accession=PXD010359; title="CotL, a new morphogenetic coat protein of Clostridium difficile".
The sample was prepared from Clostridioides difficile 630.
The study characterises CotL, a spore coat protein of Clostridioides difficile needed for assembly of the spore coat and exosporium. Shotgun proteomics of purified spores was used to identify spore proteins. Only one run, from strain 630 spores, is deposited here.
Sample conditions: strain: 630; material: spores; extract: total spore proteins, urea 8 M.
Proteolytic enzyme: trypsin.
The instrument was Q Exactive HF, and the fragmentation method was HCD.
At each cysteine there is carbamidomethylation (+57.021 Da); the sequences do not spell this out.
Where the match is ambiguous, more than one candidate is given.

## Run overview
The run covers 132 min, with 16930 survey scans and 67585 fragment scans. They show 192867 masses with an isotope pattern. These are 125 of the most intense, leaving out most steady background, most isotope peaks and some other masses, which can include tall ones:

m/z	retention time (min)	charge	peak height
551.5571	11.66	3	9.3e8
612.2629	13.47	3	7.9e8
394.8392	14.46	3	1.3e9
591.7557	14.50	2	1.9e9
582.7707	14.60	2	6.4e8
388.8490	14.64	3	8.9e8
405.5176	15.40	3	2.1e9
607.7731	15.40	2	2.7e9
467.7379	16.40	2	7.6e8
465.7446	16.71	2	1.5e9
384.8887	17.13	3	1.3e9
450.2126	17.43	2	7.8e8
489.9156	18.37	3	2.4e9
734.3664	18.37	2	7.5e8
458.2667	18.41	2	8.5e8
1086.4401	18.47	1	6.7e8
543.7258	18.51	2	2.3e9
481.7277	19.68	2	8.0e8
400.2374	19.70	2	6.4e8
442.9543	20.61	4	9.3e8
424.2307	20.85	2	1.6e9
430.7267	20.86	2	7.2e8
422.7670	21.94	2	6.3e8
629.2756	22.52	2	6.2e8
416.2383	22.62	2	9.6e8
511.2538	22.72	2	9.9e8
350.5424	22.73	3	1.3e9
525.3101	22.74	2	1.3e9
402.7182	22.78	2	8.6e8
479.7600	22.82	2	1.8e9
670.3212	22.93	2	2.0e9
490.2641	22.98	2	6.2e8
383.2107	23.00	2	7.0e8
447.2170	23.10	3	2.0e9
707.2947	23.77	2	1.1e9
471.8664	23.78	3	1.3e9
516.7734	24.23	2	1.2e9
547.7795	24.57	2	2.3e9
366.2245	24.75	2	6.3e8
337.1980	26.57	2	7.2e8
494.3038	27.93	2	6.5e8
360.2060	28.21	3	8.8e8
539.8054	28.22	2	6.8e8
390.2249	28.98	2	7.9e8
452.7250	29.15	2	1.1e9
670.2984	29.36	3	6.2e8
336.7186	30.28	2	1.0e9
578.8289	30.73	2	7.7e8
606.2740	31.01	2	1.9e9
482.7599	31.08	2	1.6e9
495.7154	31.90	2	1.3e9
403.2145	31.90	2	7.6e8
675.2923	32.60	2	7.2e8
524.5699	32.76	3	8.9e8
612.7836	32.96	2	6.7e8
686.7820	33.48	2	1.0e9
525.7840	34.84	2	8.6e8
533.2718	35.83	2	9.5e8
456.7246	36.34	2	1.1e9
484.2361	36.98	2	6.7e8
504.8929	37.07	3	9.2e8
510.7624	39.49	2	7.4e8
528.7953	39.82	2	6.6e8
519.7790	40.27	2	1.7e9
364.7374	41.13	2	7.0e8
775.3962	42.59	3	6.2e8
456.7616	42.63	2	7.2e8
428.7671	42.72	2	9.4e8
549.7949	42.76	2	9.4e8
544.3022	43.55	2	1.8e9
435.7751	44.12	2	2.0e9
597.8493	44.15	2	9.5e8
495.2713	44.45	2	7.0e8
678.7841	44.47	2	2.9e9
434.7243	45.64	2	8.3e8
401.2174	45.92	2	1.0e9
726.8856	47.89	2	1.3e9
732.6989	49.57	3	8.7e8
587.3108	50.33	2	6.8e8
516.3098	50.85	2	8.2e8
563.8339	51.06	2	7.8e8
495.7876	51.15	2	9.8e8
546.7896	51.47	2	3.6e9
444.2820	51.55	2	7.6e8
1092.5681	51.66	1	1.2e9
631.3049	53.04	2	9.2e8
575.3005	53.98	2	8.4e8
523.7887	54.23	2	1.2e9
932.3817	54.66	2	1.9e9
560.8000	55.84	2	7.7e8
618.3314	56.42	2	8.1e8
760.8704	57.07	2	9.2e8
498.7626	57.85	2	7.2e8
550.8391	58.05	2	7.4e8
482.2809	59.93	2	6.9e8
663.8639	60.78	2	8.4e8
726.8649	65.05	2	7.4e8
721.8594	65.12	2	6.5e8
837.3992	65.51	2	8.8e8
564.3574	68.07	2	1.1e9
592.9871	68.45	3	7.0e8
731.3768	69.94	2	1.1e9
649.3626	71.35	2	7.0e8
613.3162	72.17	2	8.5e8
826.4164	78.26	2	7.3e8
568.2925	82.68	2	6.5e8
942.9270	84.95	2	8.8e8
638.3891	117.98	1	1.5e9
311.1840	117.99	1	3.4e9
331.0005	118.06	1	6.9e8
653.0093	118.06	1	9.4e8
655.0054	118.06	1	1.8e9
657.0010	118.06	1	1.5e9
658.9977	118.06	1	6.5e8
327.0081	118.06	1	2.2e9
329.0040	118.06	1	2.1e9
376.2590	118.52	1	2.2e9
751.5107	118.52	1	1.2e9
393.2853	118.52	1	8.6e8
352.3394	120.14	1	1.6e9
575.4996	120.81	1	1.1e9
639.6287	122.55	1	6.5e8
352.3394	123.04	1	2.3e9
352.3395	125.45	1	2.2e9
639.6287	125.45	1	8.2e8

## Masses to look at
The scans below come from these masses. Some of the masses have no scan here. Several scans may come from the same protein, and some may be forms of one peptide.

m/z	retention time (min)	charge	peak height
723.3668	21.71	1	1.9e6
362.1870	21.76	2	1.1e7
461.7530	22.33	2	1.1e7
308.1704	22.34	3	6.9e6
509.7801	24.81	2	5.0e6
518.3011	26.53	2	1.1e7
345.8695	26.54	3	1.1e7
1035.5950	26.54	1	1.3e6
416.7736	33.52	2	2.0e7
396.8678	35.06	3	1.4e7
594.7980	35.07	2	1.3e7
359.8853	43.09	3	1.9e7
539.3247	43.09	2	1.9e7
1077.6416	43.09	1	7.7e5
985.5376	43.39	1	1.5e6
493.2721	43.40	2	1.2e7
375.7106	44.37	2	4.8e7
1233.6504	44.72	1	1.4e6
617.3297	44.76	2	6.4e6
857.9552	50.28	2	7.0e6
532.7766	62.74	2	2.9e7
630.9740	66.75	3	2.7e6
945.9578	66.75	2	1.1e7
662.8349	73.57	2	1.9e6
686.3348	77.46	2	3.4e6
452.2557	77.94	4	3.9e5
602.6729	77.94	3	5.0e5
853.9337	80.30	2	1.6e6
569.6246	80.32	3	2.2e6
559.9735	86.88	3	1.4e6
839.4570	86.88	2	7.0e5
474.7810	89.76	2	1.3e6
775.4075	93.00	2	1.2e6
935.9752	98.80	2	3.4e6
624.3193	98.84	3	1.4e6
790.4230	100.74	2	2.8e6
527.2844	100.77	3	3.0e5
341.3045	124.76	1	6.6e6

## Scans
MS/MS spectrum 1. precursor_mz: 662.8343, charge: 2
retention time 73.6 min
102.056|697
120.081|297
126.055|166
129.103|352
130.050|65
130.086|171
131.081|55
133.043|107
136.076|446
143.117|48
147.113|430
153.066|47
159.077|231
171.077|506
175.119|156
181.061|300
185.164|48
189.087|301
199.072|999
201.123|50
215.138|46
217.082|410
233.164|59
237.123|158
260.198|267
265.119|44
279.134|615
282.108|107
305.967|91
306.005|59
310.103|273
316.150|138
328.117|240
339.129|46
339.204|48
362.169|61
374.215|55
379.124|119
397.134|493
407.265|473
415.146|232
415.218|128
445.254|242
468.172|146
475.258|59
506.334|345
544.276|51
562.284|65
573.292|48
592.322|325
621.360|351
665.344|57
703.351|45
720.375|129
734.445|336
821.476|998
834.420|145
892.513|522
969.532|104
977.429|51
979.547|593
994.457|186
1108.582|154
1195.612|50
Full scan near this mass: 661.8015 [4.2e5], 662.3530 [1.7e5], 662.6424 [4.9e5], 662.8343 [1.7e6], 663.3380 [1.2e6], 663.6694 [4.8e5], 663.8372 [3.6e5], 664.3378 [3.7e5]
Best hit: ESESASLDVFLK
How sure: near certain
Competing matches: nothing close
Source protein: Uncharacterized protein (CD630_27160, Q183F1)
Peak identities: 147.113 = y1 | 260.198 = y2 | 407.265 = y3 | 506.334 = y4 | 621.360 = y5 | 734.445 = y6 | 821.476 = y7 | 892.513 = y8 | 979.547 = y9 | 1108.582 = y10 | 1195.612 = y11 | 217.082 = b2 | 129.103 = y1-H2O | 130.086 = y1-NH3 | 199.072 = b2-H2O | 328.117 = b3-H2O | 415.146 = b4-H2O | 102.056 = a1 | 189.087 = a2 | 131.081 = internal SA-CO | 159.077 = internal SA | 201.123 = internal SL | 316.150 = internal SLD | 362.169 = internal DVF | 415.218 = internal SLDV | 475.258 = internal LDVF | 120.081 = F immonium

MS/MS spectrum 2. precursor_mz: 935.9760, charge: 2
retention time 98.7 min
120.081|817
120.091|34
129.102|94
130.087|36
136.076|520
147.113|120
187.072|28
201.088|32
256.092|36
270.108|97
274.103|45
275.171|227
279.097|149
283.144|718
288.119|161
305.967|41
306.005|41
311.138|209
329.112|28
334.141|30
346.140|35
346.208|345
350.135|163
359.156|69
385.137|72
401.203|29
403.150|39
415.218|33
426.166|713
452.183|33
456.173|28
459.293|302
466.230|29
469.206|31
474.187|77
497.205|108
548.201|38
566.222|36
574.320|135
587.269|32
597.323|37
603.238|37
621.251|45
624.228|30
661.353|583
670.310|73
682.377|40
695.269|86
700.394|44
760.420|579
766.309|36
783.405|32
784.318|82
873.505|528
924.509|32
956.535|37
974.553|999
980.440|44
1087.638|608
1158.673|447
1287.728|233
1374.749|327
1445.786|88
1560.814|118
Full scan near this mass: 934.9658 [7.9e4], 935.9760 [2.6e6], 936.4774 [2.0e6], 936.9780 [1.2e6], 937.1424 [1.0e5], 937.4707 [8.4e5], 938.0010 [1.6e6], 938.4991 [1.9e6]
Best hit: FYDASEALTLVSDIAGAK
How sure: near certain
Competing matches: nothing close
Source protein: Large ribosomal subunit protein uL1 (rplA, Q18CE9)
Peak identities: 147.113 = y1 | 275.171 = y3 | 346.208 = y4 | 459.293 = y5 | 574.320 = y6 | 661.353 = y7 | 760.420 = y8 | 873.505 = y9 | 974.553 = y10 | 1087.638 = y11 | 1158.673 = y12 | 1287.728 = y13 | 1374.749 = y14 | 1445.786 = y15 | 1560.814 = y16 | 311.138 = b2 | 426.166 = b3 | 497.205 = b4 | 784.318 = b7 | 129.102 = y1-H2O | 130.087 = y1-NH3 | 956.535 = y10-H2O | 566.222 = b5-H2O | 695.269 = b6-H2O | 766.309 = b7-H2O | 980.440 = b9-H2O | 283.144 = a2 | 469.206 = a4 | 187.072 = internal DA | 201.088 = internal EA | 256.092 = internal DAS-H2O | 270.108 = internal ASE-H2O | 274.103 = internal DAS | 279.097 = internal YD | 288.119 = internal ASE | 350.135 = internal YDA | 359.156 = internal ASEA | 401.203 = internal SEAL | 415.218 = internal EALT | 120.081 = F immonium | 136.076 = Y immonium

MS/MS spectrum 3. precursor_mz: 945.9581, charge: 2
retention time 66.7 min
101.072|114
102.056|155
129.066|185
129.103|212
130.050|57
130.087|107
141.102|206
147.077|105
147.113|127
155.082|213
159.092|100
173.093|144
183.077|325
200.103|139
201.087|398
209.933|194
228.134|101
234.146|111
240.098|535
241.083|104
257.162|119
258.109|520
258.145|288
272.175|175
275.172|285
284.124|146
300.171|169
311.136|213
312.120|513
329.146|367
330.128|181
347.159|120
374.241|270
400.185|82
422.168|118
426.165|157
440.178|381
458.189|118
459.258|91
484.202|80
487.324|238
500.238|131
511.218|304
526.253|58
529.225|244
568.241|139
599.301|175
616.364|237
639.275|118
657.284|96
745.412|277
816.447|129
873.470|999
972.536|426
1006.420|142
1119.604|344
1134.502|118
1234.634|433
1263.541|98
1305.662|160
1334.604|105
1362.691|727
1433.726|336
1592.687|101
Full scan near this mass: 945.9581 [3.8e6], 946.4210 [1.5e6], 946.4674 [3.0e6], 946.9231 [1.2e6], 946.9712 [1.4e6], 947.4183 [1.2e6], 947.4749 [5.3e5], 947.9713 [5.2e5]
Best hit: EAEQAGADFVGAEELVQK
How sure: near certain
Competing matches: nothing close
Source protein: Large ribosomal subunit protein uL1 (rplA, Q18CE9)
Peak identities: 147.113 = y1 | 275.172 = y2 | 374.241 = y3 | 487.324 = y4 | 616.364 = y5 | 745.412 = y6 | 816.447 = y7 | 873.470 = y8 | 972.536 = y9 | 1119.604 = y10 | 1234.634 = y11 | 1305.662 = y12 | 1362.691 = y13 | 1433.726 = y14 | 201.087 = b2 | 330.128 = b3 | 458.189 = b4 | 529.225 = b5 | 657.284 = b7 | 129.103 = y1-H2O | 130.087 = y1-NH3 | 257.162 = y2-H2O | 258.145 = y2-NH3 | 183.077 = b2-H2O | 312.120 = b3-H2O | 440.178 = b4-H2O | 511.218 = b5-H2O | 568.241 = b6-H2O | 639.275 = b7-H2O | 102.056 = a1 | 173.093 = a2 | 129.066 = internal AG | 200.103 = internal QA | 228.134 = internal VQ | 240.098 = internal EQ-H2O | 258.109 = internal EQ | 311.136 = internal AEQ-H2O | 329.146 = internal AEQ | 400.185 = internal AEQA | 101.072 = Q immonium

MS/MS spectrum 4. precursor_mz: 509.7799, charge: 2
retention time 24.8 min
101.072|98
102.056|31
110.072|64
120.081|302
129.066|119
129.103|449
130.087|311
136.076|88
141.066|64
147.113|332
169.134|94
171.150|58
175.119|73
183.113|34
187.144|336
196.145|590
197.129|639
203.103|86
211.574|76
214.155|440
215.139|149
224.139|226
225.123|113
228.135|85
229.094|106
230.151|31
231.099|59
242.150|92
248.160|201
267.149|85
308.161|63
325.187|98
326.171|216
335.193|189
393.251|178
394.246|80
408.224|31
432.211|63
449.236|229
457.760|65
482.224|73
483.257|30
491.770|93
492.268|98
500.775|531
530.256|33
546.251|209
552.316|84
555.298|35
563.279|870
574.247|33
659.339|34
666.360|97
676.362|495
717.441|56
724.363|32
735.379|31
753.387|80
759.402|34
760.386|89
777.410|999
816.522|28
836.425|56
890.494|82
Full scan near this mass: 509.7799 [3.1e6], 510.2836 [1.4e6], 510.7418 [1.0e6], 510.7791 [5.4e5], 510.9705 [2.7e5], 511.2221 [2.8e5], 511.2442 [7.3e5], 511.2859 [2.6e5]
Best hit: QLTLNNSTK
How sure: near certain
Competing matches: nothing close
Source protein: Uncharacterized protein (CD630_27160, Q183F1)
Peak identities: 147.113 = y1 | 248.160 = y2 | 335.193 = y3 | 449.236 = y4 | 225.123 = y4++ | 563.279 = y5 | 676.362 = y6 | 777.410 = y7 | 890.494 = y8 | 242.150 = b2 | 129.103 = y1-H2O | 130.087 = y1-NH3 | 230.151 = y2-H2O | 432.211 = y4-NH3 | 546.251 = y5-NH3 | 659.339 = y6-NH3 | 759.402 = y7-H2O | 760.386 = y7-NH3 | 224.139 = b2-H2O | 325.187 = b3-H2O | 326.171 = b3-NH3 | 552.316 = b5-H2O | 666.360 = b6-H2O | 753.387 = b7-H2O | 101.072 = a1 | 214.155 = a2 | 500.775 = p-H2O++ | 187.144 = internal LT-CO | 197.129 = internal LT-H2O | 215.139 = internal LT | 228.135 = internal LN | 229.094 = internal NN

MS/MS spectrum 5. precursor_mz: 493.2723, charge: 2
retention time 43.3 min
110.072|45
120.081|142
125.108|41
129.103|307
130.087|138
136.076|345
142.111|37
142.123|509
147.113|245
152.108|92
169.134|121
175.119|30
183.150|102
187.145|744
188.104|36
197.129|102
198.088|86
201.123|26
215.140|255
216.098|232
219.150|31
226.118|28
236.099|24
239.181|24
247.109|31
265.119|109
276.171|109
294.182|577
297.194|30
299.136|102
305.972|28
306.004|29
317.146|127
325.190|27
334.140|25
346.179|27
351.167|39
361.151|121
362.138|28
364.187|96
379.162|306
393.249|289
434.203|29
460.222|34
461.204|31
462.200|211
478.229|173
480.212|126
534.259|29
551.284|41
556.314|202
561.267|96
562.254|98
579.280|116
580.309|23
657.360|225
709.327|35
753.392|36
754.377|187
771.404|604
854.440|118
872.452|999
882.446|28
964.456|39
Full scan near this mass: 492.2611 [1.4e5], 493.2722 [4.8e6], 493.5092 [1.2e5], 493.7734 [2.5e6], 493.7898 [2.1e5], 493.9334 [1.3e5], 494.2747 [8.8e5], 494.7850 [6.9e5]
Best hit: ITNTYVFK
How sure: near certain
Competing matches: nothing close
Source protein: Uncharacterized protein (CD630_27160, Q183F1)
Peak identities: 147.113 = y1 | 294.182 = y2 | 393.249 = y3 | 556.314 = y4 | 657.360 = y5 | 771.404 = y6 | 872.452 = y7 | 215.140 = b2 | 129.103 = y1-H2O | 130.087 = y1-NH3 | 276.171 = y2-H2O | 753.392 = y6-H2O | 754.377 = y6-NH3 | 854.440 = y7-H2O | 197.129 = b2-H2O | 187.145 = a2 | 188.104 = internal TN-CO | 198.088 = internal TN-H2O | 216.098 = internal TN | 247.109 = internal TY-H2O | 265.119 = internal TY | 299.136 = internal TNT-H2O | 317.146 = internal TNT | 346.179 = internal TYV-H2O | 361.151 = internal NTY-H2O | 364.187 = internal TYV | 379.162 = internal NTY | 478.229 = internal NTYV | 480.212 = internal TNTY | 120.081 = F immonium | 136.076 = Y immonium

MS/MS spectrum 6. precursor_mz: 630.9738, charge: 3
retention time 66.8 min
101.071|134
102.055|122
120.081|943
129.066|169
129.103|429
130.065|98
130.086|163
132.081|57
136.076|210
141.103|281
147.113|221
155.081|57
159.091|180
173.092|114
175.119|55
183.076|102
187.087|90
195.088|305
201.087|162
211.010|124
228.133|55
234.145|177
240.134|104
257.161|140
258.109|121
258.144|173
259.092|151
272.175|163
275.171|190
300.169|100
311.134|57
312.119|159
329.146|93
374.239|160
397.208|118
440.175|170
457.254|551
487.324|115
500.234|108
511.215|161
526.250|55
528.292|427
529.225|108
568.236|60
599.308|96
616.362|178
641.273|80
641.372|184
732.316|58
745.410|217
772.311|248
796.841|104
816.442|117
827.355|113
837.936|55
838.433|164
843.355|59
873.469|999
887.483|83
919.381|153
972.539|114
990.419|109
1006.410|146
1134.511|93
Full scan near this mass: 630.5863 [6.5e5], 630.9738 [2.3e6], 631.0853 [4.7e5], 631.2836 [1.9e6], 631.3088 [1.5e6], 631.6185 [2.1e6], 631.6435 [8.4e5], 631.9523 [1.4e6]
Same neutral mass as scan 3, in a different charge state and at about the same time. Recurring here: that scan's y2, y3, y4, y5, y6, y7, y8 and y9.
Best hit: EAEQAGADFVGAEELVQK
How sure: near certain
Competing matches: nothing close
Source protein: Large ribosomal subunit protein uL1 (rplA, Q18CE9)
Peak identities: 147.113 = y1 | 275.171 = y2 | 374.239 = y3 | 487.324 = y4 | 616.362 = y5 | 745.410 = y6 | 816.442 = y7 | 873.469 = y8 | 972.539 = y9 | 201.087 = b2 | 529.225 = b5 | 772.311 = b8 | 919.381 = b9 | 129.103 = y1-H2O | 130.086 = y1-NH3 | 257.161 = y2-H2O | 258.144 = y2-NH3 | 183.076 = b2-H2O | 312.119 = b3-H2O | 440.175 = b4-H2O | 511.215 = b5-H2O | 568.236 = b6-H2O | 102.055 = a1 | 173.092 = a2 | 129.066 = internal AG | 228.133 = internal VQ | 258.109 = internal EQ | 259.092 = internal EE | 311.134 = internal AEQ-H2O | 329.146 = internal AEQ | 101.071 = Q immonium | 120.081 = F immonium

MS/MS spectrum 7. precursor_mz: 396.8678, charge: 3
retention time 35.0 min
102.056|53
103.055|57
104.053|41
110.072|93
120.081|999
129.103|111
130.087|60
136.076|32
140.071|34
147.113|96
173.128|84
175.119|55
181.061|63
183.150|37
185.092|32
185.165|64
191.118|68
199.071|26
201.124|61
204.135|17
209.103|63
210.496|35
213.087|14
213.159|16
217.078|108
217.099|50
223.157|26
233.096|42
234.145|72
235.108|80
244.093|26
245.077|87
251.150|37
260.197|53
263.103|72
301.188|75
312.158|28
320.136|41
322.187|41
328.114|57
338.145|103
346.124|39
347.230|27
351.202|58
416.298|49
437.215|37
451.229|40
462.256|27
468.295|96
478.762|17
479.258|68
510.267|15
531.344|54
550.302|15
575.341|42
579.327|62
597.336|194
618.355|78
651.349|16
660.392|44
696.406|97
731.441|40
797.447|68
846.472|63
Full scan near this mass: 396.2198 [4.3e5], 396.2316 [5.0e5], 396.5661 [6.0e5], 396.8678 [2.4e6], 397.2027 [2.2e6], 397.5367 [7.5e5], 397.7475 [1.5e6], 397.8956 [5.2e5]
Best hit: FDETVEAHIK
How sure: near certain
Competing matches: nothing close
Source protein: Large ribosomal subunit protein uL1 (rplA, Q18CE9)
Peak identities: 147.113 = y1 | 260.197 = y2 | 468.295 = y4 | 597.336 = y5 | 696.406 = y6 | 797.447 = y7 | 263.103 = b2 | 129.103 = y1-H2O | 130.087 = y1-NH3 | 579.327 = y5-H2O | 235.108 = a2 | 173.128 = internal TV-CO | 201.124 = internal TV | 209.103 = internal AH | 223.157 = internal HI-CO | 245.077 = internal DE | 251.150 = internal HI | 320.136 = internal EAH-H2O | 322.187 = internal AHI | 328.114 = internal DET-H2O | 338.145 = internal EAH | 346.124 = internal DET | 437.215 = internal VEAH | 451.229 = internal EAHI | 102.056 = E immonium | 110.072 = H immonium | 120.081 = F immonium

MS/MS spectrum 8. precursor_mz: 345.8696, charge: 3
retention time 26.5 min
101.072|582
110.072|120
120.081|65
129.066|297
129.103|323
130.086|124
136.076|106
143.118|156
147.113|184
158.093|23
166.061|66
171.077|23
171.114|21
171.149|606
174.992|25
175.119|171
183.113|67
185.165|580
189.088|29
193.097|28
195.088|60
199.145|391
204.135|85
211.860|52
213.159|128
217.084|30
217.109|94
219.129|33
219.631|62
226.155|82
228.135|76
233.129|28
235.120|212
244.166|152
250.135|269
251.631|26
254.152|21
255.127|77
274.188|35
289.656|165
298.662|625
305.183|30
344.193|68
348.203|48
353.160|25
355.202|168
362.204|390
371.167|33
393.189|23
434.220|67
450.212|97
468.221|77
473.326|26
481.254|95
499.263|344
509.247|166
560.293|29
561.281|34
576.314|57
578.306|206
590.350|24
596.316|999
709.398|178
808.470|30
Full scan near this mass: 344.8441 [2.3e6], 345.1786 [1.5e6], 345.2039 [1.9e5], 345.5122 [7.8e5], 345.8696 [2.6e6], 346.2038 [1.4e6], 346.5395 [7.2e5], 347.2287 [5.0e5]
Best hit: GAVVLPHGTGK
How sure: near certain
Competing matches: nothing close
Source protein: Large ribosomal subunit protein uL1 (rplA, Q18CE9)
Peak identities: 147.113 = y1 | 204.135 = y2 | 305.183 = y3 | 362.204 = y4 | 499.263 = y5 | 250.135 = y5++ | 596.316 = y6 | 298.662 = y6++ | 709.398 = y7 | 355.202 = y7++ | 808.470 = y8 | 129.066 = b2 | 228.135 = b3 | 129.103 = y1-H2O | 130.086 = y1-NH3 | 344.193 = y4-H2O | 481.254 = y5-H2O | 578.306 = y6-H2O | 289.656 = y6-H2O++ | 101.072 = a2 | 143.118 = internal AV-CO | 171.114 = internal AV | 171.149 = internal VV-CO | 185.165 = internal VL-CO | 195.088 = internal HG | 199.145 = internal VV | 213.159 = internal VL | 235.120 = internal PH | 348.203 = internal LPH | 353.160 = internal HGTG | 393.189 = internal PHGT | 450.212 = internal PHGTG | 110.072 = H immonium

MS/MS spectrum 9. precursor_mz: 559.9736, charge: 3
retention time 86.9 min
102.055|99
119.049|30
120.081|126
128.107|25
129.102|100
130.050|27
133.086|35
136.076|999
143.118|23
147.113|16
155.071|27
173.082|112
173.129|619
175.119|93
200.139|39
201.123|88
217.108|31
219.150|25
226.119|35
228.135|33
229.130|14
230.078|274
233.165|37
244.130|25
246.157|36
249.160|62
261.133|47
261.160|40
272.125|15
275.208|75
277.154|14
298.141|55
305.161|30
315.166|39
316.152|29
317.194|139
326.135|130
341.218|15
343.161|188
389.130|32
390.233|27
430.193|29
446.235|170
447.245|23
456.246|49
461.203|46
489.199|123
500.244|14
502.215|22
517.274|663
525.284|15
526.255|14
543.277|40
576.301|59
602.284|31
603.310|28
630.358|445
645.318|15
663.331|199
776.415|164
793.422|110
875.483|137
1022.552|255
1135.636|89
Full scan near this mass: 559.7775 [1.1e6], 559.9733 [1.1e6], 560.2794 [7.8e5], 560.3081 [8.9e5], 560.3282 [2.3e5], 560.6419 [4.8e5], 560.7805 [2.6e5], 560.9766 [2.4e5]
Best hit: SLDNIIFVISGEDKK
How sure: near certain
Competing matches: nothing close
Source protein: Uncharacterized protein (CD630_27160, Q183F1)
Peak identities: 147.113 = y1 | 275.208 = y2 | 390.233 = y3 | 576.301 = y5 | 663.331 = y6 | 776.415 = y7 | 875.483 = y8 | 1022.552 = y9 | 1135.636 = y10 | 201.123 = b2 | 316.152 = b3 | 430.193 = b4 | 543.277 = b5 | 129.102 = y1-H2O | 645.318 = y6-H2O | 298.141 = b3-H2O | 526.255 = b5-NH3 | 173.129 = a2 | 341.218 = internal NII | 343.161 = internal LDN | 389.130 = internal SGED | 456.246 = internal LDNI | 102.055 = E immonium | 120.081 = F immonium

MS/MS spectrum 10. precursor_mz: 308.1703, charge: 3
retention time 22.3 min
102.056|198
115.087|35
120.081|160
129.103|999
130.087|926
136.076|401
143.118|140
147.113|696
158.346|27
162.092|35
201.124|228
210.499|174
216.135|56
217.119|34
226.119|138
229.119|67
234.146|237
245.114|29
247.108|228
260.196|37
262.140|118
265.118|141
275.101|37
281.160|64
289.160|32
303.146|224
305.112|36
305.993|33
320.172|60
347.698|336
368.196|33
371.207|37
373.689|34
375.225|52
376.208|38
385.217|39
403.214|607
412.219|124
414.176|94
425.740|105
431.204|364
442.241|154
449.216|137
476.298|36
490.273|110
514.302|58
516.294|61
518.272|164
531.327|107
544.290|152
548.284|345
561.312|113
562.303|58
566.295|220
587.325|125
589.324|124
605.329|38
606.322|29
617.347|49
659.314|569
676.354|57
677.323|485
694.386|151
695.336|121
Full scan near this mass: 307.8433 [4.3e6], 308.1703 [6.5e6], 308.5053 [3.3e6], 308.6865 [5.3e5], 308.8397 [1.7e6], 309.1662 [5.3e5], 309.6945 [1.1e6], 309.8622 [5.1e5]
Best hit: VEYRLDK
How sure: near certain
Competing matches: nothing close
Source protein: Large ribosomal subunit protein uL1 (rplA, Q18CE9)
Peak identities: 147.113 = y1 | 262.140 = y2 | 375.225 = y3 | 531.327 = y4 | 694.386 = y5 | 347.698 = y5++ | 412.219 = y6++ | 229.119 = b2 | 548.284 = b4 | 129.103 = y1-H2O | 130.087 = y1-NH3 | 245.114 = y2-NH3 | 514.302 = y4-NH3 | 403.214 = y6-H2O++ | 201.124 = a2 | 385.217 = internal RLD | 431.204 = internal EYR-H2O | 449.216 = internal EYR | 562.303 = internal EYRL | 102.056 = E immonium | 136.076 = Y immonium

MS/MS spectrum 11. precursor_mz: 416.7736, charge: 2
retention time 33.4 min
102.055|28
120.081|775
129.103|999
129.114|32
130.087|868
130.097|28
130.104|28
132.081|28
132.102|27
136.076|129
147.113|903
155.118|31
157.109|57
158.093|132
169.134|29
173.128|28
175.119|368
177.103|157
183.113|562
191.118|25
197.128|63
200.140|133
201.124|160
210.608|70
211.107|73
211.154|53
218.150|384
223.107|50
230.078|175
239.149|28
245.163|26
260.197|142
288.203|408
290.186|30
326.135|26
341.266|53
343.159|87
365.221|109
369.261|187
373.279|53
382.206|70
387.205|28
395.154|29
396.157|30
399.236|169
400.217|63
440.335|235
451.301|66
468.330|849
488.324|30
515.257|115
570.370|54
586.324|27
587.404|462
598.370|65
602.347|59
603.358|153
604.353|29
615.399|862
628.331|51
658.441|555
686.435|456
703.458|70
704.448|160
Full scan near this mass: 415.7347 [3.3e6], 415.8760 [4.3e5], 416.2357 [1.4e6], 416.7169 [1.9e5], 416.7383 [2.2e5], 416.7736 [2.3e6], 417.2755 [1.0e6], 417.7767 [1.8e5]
Best hit: RVLVFAK
How sure: near certain
Competing matches: nothing close
Source protein: Large ribosomal subunit protein uL1 (rplA, Q18CE9)
Peak identities: 147.113 = y1 | 218.150 = y2 | 365.221 = y3 | 369.261 = b3 | 468.330 = b4 | 615.399 = b5 | 686.435 = b6 | 129.103 = y1-H2O | 130.087 = y1-NH3 | 200.140 = y2-H2O | 201.124 = y2-NH3 | 239.149 = b2-NH3 | 451.301 = b4-NH3 | 598.370 = b5-NH3 | 129.114 = a1 | 341.266 = a3 | 440.335 = a4 | 587.404 = a5 | 658.441 = a6 | 120.081 = F immonium

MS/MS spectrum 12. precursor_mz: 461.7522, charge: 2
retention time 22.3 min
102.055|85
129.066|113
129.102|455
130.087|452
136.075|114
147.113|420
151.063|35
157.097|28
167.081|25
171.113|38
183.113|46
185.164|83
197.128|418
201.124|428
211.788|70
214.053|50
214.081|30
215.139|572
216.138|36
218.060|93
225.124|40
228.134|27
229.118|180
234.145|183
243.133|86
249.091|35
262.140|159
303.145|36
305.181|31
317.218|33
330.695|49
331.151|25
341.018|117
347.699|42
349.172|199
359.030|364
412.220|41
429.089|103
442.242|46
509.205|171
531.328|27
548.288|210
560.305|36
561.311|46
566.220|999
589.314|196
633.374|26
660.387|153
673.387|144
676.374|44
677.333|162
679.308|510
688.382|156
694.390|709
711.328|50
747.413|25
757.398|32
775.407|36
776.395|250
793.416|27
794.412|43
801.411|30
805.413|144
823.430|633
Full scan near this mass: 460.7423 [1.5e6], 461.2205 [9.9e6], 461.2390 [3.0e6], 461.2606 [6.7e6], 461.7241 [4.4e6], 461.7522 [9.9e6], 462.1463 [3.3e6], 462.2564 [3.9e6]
Same neutral mass as scan 10, at another charge and at about the same time. Shared peaks include scan 10's b2, b4, y1, y2, y4, y5, y5++ and y6++.
Best hit: VEYRLDK
How sure: very likely
Competing matches: nothing close
Source protein: Large ribosomal subunit protein uL1 (rplA, Q18CE9)
Peak identities: 147.113 = y1 | 262.140 = y2 | 531.328 = y4 | 694.390 = y5 | 347.699 = y5++ | 823.430 = y6 | 412.220 = y6++ | 229.118 = b2 | 548.288 = b4 | 776.395 = b6 | 129.102 = y1-H2O | 130.087 = y1-NH3 | 676.374 = y5-H2O | 201.124 = a2 | 102.055 = E immonium | 136.075 = Y immonium
Likely co-fragmented peptide: AVRDFVSK (2+, m/z 461.26): 171.113 = b2 | 234.145 = y2 | 442.242 = b4 | 589.314 = b5 | 688.382 = b6 | 775.407 = b7

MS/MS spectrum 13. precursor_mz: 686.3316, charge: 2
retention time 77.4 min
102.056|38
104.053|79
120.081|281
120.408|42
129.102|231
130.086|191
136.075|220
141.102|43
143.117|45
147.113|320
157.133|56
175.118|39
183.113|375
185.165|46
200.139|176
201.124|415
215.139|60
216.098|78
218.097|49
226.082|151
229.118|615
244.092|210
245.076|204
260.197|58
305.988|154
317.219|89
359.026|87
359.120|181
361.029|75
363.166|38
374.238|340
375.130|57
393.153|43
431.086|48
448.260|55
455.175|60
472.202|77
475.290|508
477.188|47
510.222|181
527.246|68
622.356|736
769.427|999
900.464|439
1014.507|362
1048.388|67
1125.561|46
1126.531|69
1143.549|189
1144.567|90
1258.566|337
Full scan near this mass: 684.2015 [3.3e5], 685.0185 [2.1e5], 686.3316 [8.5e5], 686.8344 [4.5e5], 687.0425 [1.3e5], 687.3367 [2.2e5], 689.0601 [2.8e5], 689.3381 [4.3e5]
Best hit: LDENMFFTGGIK
How sure: near certain
Competing matches: nothing close
Source protein: Uncharacterized protein (CD630_27160, Q183F1)
Peak identities: 147.113 = y1 | 260.197 = y2 | 317.219 = y3 | 374.238 = y4 | 475.290 = y5 | 622.356 = y6 | 769.427 = y7 | 900.464 = y8 | 1014.507 = y9 | 1143.549 = y10 | 1258.566 = y11 | 229.118 = b2 | 472.202 = b4 | 129.102 = y1-H2O | 130.086 = y1-NH3 | 1126.531 = y10-NH3 | 455.175 = b4-NH3 | 201.124 = a2 | 216.098 = internal TGG | 226.082 = internal EN-H2O | 244.092 = internal EN | 245.076 = internal DE | 359.120 = internal DEN | 363.166 = internal FTGG | 375.130 = internal ENM | 102.056 = E immonium | 104.053 = M immonium | 120.081 = F immonium

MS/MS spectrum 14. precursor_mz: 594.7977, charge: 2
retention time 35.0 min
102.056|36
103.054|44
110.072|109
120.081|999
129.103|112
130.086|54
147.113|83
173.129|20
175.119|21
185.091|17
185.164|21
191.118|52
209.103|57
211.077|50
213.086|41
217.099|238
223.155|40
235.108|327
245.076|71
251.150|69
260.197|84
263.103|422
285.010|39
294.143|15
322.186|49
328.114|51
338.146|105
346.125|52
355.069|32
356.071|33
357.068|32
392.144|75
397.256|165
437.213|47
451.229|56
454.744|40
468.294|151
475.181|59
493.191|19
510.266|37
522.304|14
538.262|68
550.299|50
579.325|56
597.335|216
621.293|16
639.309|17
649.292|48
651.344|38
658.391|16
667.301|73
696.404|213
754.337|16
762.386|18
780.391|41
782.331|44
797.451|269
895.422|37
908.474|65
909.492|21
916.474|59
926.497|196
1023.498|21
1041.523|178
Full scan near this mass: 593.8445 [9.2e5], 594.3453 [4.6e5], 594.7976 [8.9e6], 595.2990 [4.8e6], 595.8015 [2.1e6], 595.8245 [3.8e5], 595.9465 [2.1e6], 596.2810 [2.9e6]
The same neutral mass as scan 7, in a different charge state and at about the same time. The peaks in common include scan 7's b2, y1, y2, y4, y5, y6 and y7.
Best hit: FDETVEAHIK
How sure: near certain
Competing matches: nothing close
Source protein: Large ribosomal subunit protein uL1 (rplA, Q18CE9)
Peak identities: 147.113 = y1 | 260.197 = y2 | 397.256 = y3 | 468.294 = y4 | 597.335 = y5 | 696.404 = y6 | 797.451 = y7 | 926.497 = y8 | 1041.523 = y9 | 263.103 = b2 | 392.144 = b3 | 493.191 = b4 | 129.103 = y1-H2O | 130.086 = y1-NH3 | 579.325 = y5-H2O | 454.744 = y8-H2O++ | 475.181 = b4-H2O | 235.108 = a2 | 209.103 = internal AH | 223.155 = internal HI-CO | 245.076 = internal DE | 251.150 = internal HI | 322.186 = internal AHI | 328.114 = internal DET-H2O | 338.146 = internal EAH | 346.125 = internal DET | 437.213 = internal VEAH | 451.229 = internal EAHI | 102.056 = E immonium | 110.072 = H immonium | 120.081 = F immonium

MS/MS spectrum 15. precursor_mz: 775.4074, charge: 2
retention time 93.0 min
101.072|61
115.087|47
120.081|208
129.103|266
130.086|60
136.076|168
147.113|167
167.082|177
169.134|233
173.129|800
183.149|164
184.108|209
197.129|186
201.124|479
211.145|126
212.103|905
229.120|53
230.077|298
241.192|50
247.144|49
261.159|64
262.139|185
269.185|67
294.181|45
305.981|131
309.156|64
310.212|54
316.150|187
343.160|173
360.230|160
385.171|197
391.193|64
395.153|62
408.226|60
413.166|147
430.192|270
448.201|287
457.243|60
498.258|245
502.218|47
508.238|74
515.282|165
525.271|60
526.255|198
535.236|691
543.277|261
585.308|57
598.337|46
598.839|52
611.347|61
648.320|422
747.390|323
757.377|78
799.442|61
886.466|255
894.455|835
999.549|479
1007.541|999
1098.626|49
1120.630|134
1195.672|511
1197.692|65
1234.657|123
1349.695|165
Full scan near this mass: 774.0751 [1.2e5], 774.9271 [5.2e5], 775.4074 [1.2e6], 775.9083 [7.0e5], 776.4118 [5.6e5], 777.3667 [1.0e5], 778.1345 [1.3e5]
Against scan 9, the neutral mass is about 128.10 Da lighter. Recurring here: scan 9's b2, b3, b4, b5 and y1. Shifted by that mass: scan 9's y3 to 262.139 (y2 here), y5 to 448.201 (y4 here), y6 to 535.236 (y5 here), y7 to 648.320 (y6 here), y8 to 747.390 (y7 here).
Best hit: SLDNIIFVISGEDK
How sure: near certain
Competing matches: nothing close
Source protein: Uncharacterized protein (CD630_27160, Q183F1)
Peak identities: 147.113 = y1 | 262.139 = y2 | 448.201 = y4 | 535.236 = y5 | 648.320 = y6 | 747.390 = y7 | 894.455 = y8 | 1007.541 = y9 | 1120.630 = y10 | 1234.657 = y11 | 1349.695 = y12 | 201.124 = b2 | 316.150 = b3 | 430.192 = b4 | 543.277 = b5 | 129.103 = y1-H2O | 130.086 = y1-NH3 | 413.166 = b4-NH3 | 525.271 = b5-H2O | 526.255 = b5-NH3 | 173.129 = a2 | 515.282 = a5 | 229.120 = internal LD | 230.077 = internal DN | 247.144 = internal FV | 261.159 = internal IF | 343.160 = internal LDN | 360.230 = internal IFV | 120.081 = F immonium

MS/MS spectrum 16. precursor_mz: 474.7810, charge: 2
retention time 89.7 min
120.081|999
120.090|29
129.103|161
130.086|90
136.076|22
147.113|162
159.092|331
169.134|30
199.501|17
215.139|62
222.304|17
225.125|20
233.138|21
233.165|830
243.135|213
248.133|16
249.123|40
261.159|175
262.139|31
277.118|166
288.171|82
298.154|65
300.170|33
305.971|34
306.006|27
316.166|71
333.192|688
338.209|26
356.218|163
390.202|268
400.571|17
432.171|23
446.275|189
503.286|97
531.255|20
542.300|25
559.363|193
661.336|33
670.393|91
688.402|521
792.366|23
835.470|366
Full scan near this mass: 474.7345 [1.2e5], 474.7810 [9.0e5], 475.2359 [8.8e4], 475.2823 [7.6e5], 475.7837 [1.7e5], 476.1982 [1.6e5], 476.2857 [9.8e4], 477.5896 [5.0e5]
Best hit: LFELLWK
How sure: near certain
Competing matches: nothing close
Source protein: Uncharacterized protein (CD630_27160, Q183F1)
Peak identities: 147.113 = y1 | 333.192 = y2 | 446.275 = y3 | 559.363 = y4 | 688.402 = y5 | 835.470 = y6 | 261.159 = b2 | 390.202 = b3 | 503.286 = b4 | 129.103 = y1-H2O | 130.086 = y1-NH3 | 316.166 = y2-NH3 | 670.393 = y5-H2O | 233.165 = a2 | 215.139 = internal EL-CO | 225.125 = internal EL-H2O | 243.135 = internal EL | 249.123 = internal FE-CO | 277.118 = internal FE | 300.170 = internal LW | 338.209 = internal ELL-H2O | 356.218 = internal ELL | 542.300 = internal ELLW | 120.081 = F immonium | 159.092 = W immonium

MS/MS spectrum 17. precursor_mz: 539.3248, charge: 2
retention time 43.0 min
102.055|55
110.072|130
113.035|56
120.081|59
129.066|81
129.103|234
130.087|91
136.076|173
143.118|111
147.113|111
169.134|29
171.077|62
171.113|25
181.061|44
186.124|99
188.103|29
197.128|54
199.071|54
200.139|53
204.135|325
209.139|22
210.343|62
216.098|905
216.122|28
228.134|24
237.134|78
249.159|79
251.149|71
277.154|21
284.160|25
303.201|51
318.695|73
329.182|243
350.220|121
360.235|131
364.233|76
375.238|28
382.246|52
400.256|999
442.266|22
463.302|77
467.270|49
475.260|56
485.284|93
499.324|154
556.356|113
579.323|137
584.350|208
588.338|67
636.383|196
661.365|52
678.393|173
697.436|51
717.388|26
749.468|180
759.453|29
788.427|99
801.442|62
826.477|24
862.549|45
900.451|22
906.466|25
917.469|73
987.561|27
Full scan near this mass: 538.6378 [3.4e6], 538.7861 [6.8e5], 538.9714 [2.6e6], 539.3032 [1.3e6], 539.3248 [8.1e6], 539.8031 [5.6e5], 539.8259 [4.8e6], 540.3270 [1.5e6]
Best hit: TNIIHVPVGK
How sure: near certain
Competing matches: nothing close
Source protein: Large ribosomal subunit protein uL1 (rplA, Q18CE9)
Peak identities: 147.113 = y1 | 204.135 = y2 | 303.201 = y3 | 400.256 = y4 | 499.324 = y5 | 636.383 = y6 | 318.695 = y6++ | 749.468 = y7 | 375.238 = y7++ | 862.549 = y8 | 216.098 = b2 | 329.182 = b3 | 442.266 = b4 | 579.323 = b5 | 678.393 = b6 | 129.103 = y1-H2O | 130.087 = y1-NH3 | 186.124 = y2-H2O | 382.246 = y4-H2O | 199.071 = b2-NH3 | 661.365 = b6-NH3 | 188.103 = a2 | 169.134 = internal VP-CO | 197.128 = internal VP | 200.139 = internal NI-CO | 209.139 = internal HV-CO | 228.134 = internal NI | 237.134 = internal HV | 251.149 = internal IH | 350.220 = internal IHV | 364.233 = internal IIH | 463.302 = internal IIHV | 110.072 = H immonium
Likely co-fragmented peptide: RAVGTVIEAELDKGR (3+, m/z 538.64): 360.235 = y3 | 475.260 = y4 | 485.284 = b5 | 584.350 = b6 | 697.436 = b7 | 717.388 = y6 | 788.427 = y7 | 826.477 = b8 | 917.469 = y8

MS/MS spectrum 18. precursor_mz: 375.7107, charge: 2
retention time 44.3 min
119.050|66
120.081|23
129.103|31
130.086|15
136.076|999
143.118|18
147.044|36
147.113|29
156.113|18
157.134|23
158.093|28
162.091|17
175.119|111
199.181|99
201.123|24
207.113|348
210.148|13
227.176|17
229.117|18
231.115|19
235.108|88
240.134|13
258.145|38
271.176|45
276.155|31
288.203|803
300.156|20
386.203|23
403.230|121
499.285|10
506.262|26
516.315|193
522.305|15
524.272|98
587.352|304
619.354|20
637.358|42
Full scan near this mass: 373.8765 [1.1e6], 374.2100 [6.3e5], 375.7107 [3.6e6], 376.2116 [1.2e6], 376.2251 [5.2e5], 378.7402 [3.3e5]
Best hit: YAGALQK
How sure: toss-up
Competing matches: nothing close
Source protein: Large ribosomal subunit protein uL1 (rplA, Q18CE9), if the peptide is right
Peak identities: 147.113 = y1 | 516.315 = y5 | 587.352 = y6 | 235.108 = b2 | 129.103 = y1-H2O | 130.086 = y1-NH3 | 258.145 = y2-NH3 | 499.285 = y5-NH3 | 207.113 = a2 | 136.076 = Y immonium

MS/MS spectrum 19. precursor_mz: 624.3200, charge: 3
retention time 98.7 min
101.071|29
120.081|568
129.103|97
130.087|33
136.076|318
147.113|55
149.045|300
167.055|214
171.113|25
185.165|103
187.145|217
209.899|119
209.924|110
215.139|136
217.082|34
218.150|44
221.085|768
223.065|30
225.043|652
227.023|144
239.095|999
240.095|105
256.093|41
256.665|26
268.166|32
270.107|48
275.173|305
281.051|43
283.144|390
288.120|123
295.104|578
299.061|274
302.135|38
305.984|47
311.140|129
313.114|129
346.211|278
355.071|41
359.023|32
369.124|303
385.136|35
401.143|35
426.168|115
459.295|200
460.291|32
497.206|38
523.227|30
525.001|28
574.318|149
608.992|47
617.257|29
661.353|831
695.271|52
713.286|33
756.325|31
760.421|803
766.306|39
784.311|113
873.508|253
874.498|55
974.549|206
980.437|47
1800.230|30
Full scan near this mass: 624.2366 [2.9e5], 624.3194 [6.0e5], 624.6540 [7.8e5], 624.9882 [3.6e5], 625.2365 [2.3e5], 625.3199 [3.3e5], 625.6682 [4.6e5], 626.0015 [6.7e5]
The same neutral mass as scan 2, in a different charge state and at about the same time. The peaks in common include scan 2's y3, y4, y5, y6, y7, y8, y9 and y10.
Best hit: FYDASEALTLVSDIAGAK
How sure: near certain
Competing matches: nothing close
Source protein: Large ribosomal subunit protein uL1 (rplA, Q18CE9)
Peak identities: 147.113 = y1 | 218.150 = y2 | 275.173 = y3 | 346.211 = y4 | 459.295 = y5 | 574.318 = y6 | 661.353 = y7 | 760.421 = y8 | 873.508 = y9 | 974.549 = y10 | 311.140 = b2 | 426.168 = b3 | 497.206 = b4 | 713.286 = b6 | 784.311 = b7 | 129.103 = y1-H2O | 130.087 = y1-NH3 | 695.271 = b6-H2O | 766.306 = b7-H2O | 980.437 = b9-H2O | 283.144 = a2 | 756.325 = a7 | 187.145 = internal LT-CO | 215.139 = internal LT | 217.082 = internal SE | 270.107 = internal ASE-H2O | 288.120 = internal ASE | 302.135 = internal VSD | 120.081 = F immonium | 136.076 = Y immonium

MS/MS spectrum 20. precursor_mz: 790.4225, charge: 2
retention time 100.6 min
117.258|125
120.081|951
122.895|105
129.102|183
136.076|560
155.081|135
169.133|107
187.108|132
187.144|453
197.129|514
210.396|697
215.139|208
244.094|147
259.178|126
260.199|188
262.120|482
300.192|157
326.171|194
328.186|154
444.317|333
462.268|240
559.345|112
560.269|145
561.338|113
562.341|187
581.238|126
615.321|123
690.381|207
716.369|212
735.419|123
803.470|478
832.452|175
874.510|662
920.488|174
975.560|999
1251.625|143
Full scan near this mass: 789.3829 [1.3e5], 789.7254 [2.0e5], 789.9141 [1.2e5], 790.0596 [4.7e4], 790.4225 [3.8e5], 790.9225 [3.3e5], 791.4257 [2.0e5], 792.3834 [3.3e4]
Best hit: LTENFTALMDAIIK
How sure: near certain
Competing matches: nothing close
Source protein: Large ribosomal subunit protein uL1 (rplA, Q18CE9)
Peak identities: 260.199 = y2 | 444.317 = y4 | 559.345 = y5 | 690.381 = y6 | 803.470 = y7 | 874.510 = y8 | 975.560 = y9 | 215.139 = b2 | 129.102 = y1-H2O | 197.129 = b2-H2O | 326.171 = b3-H2O | 187.144 = a2 | 244.094 = internal EN | 262.120 = internal NF | 120.081 = F immonium

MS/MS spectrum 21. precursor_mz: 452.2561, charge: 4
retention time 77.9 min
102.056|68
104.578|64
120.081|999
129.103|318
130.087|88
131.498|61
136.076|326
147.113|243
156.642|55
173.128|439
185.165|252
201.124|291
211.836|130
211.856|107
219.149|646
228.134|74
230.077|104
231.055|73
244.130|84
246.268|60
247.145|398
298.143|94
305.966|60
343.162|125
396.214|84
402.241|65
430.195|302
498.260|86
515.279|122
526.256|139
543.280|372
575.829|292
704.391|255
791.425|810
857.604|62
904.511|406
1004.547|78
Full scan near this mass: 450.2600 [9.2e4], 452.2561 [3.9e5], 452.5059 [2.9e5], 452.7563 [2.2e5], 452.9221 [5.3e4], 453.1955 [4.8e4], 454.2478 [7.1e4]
Against scan 9, this peptide measures about 128.10 Da heavier. Shared peaks include that scan's b2, b4, b5 and y1. Moved by the same mass: that scan's y5 to 704.391 (y6 here), y6 to 791.425 (y7 here), y7 to 904.511 (y8 here).
Best hit: SLDNIIFVISGEDKKK
How sure: near certain
Competing matches: nothing close
Source protein: Uncharacterized protein (CD630_27160, Q183F1)
Peak identities: 147.113 = y1 | 704.391 = y6 | 791.425 = y7 | 396.214 = y7++ | 904.511 = y8 | 575.829 = y10++ | 201.124 = b2 | 430.195 = b4 | 543.280 = b5 | 129.103 = y1-H2O | 130.087 = y1-NH3 | 298.143 = b3-H2O | 526.256 = b5-NH3 | 173.128 = a2 | 219.149 = internal FV-CO | 228.134 = internal NI | 230.077 = internal DN | 244.130 = internal DK | 247.145 = internal FV | 343.162 = internal LDN | 102.056 = E immonium | 120.081 = F immonium

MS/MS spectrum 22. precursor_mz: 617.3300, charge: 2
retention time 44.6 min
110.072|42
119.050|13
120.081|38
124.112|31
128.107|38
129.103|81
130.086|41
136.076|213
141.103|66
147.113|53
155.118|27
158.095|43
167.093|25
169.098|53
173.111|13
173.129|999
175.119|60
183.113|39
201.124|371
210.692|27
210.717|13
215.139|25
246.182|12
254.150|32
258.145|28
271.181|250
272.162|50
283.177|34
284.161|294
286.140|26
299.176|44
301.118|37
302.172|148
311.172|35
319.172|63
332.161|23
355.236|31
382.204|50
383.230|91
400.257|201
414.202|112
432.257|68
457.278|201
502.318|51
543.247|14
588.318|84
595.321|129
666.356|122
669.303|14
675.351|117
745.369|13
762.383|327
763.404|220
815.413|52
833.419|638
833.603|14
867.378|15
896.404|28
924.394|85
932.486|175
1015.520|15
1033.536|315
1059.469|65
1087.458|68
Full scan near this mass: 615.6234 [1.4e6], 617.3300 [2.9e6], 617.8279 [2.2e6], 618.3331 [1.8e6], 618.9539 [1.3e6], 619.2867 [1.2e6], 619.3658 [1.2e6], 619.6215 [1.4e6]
Best hit: SITVASSMGPGVK
How sure: near certain
Competing matches: nothing close
Source protein: Large ribosomal subunit protein uL1 (rplA, Q18CE9)
Peak identities: 147.113 = y1 | 246.182 = y2 | 400.257 = y4 | 457.278 = y5 | 588.318 = y6 | 675.351 = y7 | 762.383 = y8 | 833.419 = y9 | 932.486 = y10 | 1033.536 = y11 | 201.124 = b2 | 302.172 = b3 | 129.103 = y1-H2O | 130.086 = y1-NH3 | 815.413 = y9-H2O | 1015.520 = y11-H2O | 183.113 = b2-H2O | 284.161 = b3-H2O | 383.230 = b4-H2O | 173.129 = a2 | 215.139 = internal IT | 254.150 = internal PGV | 258.145 = internal VAS | 272.162 = internal TVA | 311.172 = internal GPGV

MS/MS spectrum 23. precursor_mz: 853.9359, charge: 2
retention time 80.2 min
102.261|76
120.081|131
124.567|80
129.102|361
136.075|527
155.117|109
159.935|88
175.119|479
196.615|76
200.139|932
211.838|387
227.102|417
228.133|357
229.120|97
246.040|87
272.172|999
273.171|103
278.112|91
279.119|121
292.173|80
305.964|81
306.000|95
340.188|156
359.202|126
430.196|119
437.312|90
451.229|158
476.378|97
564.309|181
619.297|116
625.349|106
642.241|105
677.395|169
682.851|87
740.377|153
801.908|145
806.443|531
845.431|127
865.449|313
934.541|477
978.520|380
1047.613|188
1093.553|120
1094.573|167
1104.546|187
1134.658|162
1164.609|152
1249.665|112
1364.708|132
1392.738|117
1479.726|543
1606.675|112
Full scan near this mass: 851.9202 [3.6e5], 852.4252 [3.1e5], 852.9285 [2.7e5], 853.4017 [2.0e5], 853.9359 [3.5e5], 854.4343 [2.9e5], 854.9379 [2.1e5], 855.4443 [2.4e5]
Best hit: NIDDDSIKEILFER
How sure: near certain
Competing matches: nothing close
Source protein: Uncharacterized protein (CD630_27160, Q183F1)
Peak identities: 175.119 = y1 | 451.229 = y3 | 564.309 = y4 | 677.395 = y5 | 806.443 = y6 | 934.541 = y7 | 1047.613 = y8 | 1134.658 = y9 | 1249.665 = y10 | 625.349 = y10++ | 1364.708 = y11 | 682.851 = y11++ | 1479.726 = y12 | 740.377 = y12++ | 228.133 = b2 | 642.241 = b6-H2O | 200.139 = a2 | 845.431 = p-NH3++ | 229.120 = internal ID | 120.081 = F immonium

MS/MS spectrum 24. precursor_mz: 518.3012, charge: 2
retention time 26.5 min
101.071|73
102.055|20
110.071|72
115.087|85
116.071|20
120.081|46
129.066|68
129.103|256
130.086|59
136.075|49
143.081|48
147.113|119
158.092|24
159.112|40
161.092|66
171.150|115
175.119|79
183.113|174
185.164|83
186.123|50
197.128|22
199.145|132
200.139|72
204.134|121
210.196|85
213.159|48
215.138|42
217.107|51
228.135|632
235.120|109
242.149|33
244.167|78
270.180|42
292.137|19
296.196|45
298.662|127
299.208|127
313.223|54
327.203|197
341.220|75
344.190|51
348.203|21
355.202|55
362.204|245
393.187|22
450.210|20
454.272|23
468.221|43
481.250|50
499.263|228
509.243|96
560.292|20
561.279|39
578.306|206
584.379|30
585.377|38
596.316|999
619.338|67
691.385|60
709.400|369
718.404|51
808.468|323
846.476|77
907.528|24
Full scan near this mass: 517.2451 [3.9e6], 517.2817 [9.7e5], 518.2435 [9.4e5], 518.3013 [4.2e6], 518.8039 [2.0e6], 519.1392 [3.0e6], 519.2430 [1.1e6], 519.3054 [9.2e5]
Same neutral mass as scan 8, at another charge and at about the same time. Shared peaks include that scan's y2, y4, y5, y6, y6++, y7, y7++ and y8.
Best hit: GAVVLPHGTGK
How sure: near certain
Competing matches: nothing close
Source protein: Large ribosomal subunit protein uL1 (rplA, Q18CE9)
Peak identities: 147.113 = y1 | 204.134 = y2 | 362.204 = y4 | 499.263 = y5 | 596.316 = y6 | 298.662 = y6++ | 709.400 = y7 | 355.202 = y7++ | 808.468 = y8 | 907.528 = y9 | 454.272 = y9++ | 129.066 = b2 | 228.135 = b3 | 327.203 = b4 | 129.103 = y1-H2O | 130.086 = y1-NH3 | 186.123 = y2-H2O | 344.190 = y4-H2O | 481.250 = y5-H2O | 578.306 = y6-H2O | 691.385 = y7-H2O | 101.071 = a2 | 200.139 = a3 | 299.208 = a4 | 171.150 = internal VV-CO | 185.164 = internal VL-CO | 199.145 = internal VV | 213.159 = internal VL | 235.120 = internal PH | 270.180 = internal AVV | 348.203 = internal LPH | 393.187 = internal PHGT | 450.210 = internal PHGTG | 110.071 = H immonium

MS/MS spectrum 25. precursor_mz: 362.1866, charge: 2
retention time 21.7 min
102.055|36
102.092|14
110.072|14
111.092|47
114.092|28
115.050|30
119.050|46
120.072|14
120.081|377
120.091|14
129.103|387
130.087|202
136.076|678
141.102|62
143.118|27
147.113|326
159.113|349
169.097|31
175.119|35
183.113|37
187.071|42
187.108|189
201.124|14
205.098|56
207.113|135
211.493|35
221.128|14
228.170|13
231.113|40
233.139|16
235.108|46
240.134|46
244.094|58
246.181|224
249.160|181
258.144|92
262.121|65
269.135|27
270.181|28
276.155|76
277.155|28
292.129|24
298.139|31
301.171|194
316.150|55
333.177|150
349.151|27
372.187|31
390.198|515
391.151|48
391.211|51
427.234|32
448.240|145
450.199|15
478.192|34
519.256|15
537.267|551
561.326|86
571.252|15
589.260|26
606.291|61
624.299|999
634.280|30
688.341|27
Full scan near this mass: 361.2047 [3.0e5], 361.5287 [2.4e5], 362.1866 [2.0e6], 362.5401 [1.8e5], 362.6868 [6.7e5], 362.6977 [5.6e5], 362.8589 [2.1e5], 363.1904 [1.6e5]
Best hit: VSFGGEK
How sure: near certain
Competing matches: nothing close
Source protein: Large ribosomal subunit protein uL1 (rplA, Q18CE9)
Peak identities: 147.113 = y1 | 276.155 = y2 | 333.177 = y3 | 390.198 = y4 | 537.267 = y5 | 269.135 = y5++ | 624.299 = y6 | 187.108 = b2 | 129.103 = y1-H2O | 130.087 = y1-NH3 | 258.144 = y2-H2O | 316.150 = y3-NH3 | 372.187 = y4-H2O | 519.256 = y5-H2O | 606.291 = y6-H2O | 169.097 = b2-H2O | 159.113 = a2 | 115.050 = internal GG | 187.071 = internal GE | 205.098 = internal FG | 207.113 = internal SF-CO | 235.108 = internal SF | 244.094 = internal GGE | 262.121 = internal FGG | 292.129 = internal SFG | 349.151 = internal SFGG | 102.055 = E immonium | 120.081 = F immonium

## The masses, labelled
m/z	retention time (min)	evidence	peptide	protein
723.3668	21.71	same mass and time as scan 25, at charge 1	VSFGGEK	rplA
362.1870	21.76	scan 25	VSFGGEK	rplA
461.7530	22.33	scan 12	VEYRLDK	rplA
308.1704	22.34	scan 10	VEYRLDK	rplA
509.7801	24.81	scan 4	QLTLNNSTK	Uncharacterized protein (Q183F1)
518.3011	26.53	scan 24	GAVVLPHGTGK	rplA
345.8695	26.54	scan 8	GAVVLPHGTGK	rplA
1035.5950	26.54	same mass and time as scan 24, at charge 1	GAVVLPHGTGK	rplA
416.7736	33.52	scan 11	RVLVFAK	rplA
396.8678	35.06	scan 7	FDETVEAHIK	rplA
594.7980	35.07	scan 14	FDETVEAHIK	rplA
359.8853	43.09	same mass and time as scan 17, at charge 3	TNIIHVPVGK	rplA
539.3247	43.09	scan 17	TNIIHVPVGK	rplA
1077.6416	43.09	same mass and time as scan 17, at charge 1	TNIIHVPVGK	rplA
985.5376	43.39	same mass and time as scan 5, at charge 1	ITNTYVFK	Uncharacterized protein (Q183F1)
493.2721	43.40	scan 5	ITNTYVFK	Uncharacterized protein (Q183F1)
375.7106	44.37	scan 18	YAGALQK (only a guess)	rplA, if the peptide is right
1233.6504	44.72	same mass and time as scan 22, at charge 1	SITVASSMGPGVK	rplA
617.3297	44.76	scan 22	SITVASSMGPGVK	rplA
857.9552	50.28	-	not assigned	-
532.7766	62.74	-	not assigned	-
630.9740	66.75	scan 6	EAEQAGADFVGAEELVQK	rplA
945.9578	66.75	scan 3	EAEQAGADFVGAEELVQK	rplA
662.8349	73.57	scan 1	ESESASLDVFLK	Uncharacterized protein (Q183F1)
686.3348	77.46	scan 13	LDENMFFTGGIK	Uncharacterized protein (Q183F1)
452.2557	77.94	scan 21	SLDNIIFVISGEDKKK	Uncharacterized protein (Q183F1)
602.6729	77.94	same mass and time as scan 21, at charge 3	SLDNIIFVISGEDKKK	Uncharacterized protein (Q183F1)
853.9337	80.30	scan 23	NIDDDSIKEILFER	Uncharacterized protein (Q183F1)
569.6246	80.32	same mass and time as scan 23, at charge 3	NIDDDSIKEILFER	Uncharacterized protein (Q183F1)
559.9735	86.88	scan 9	SLDNIIFVISGEDKK	Uncharacterized protein (Q183F1)
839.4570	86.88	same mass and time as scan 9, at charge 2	SLDNIIFVISGEDKK	Uncharacterized protein (Q183F1)
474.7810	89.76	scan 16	LFELLWK	Uncharacterized protein (Q183F1)
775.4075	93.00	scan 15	SLDNIIFVISGEDK	Uncharacterized protein (Q183F1)
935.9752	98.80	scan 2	FYDASEALTLVSDIAGAK	rplA
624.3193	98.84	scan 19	FYDASEALTLVSDIAGAK	rplA
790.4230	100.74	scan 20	LTENFTALMDAIIK	rplA
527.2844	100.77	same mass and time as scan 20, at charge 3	LTENFTALMDAIIK	rplA
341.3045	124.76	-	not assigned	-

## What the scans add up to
- Scans 1, 4, 5, 9, 13, 15, 16, 21 and 23: 9 peptides of Uncharacterized protein (CD630_27160, Q183F1). These scans cover residues 526-541, 549-560, 588-594, 598-628 and 649-660 of its 663 residues.
- Scans 2, 3, 6, 7, 8, 10, 11, 12, 14, 17, 19, 20, 22, 24 and 25: 10 peptides of Large ribosomal subunit protein uL1 (rplA, Q18CE9). These scans cover residues 20-47, 61-71, 74-80, 86-103, 162-199 and 212-224 of its 232 residues. Scan 18 may belong here too.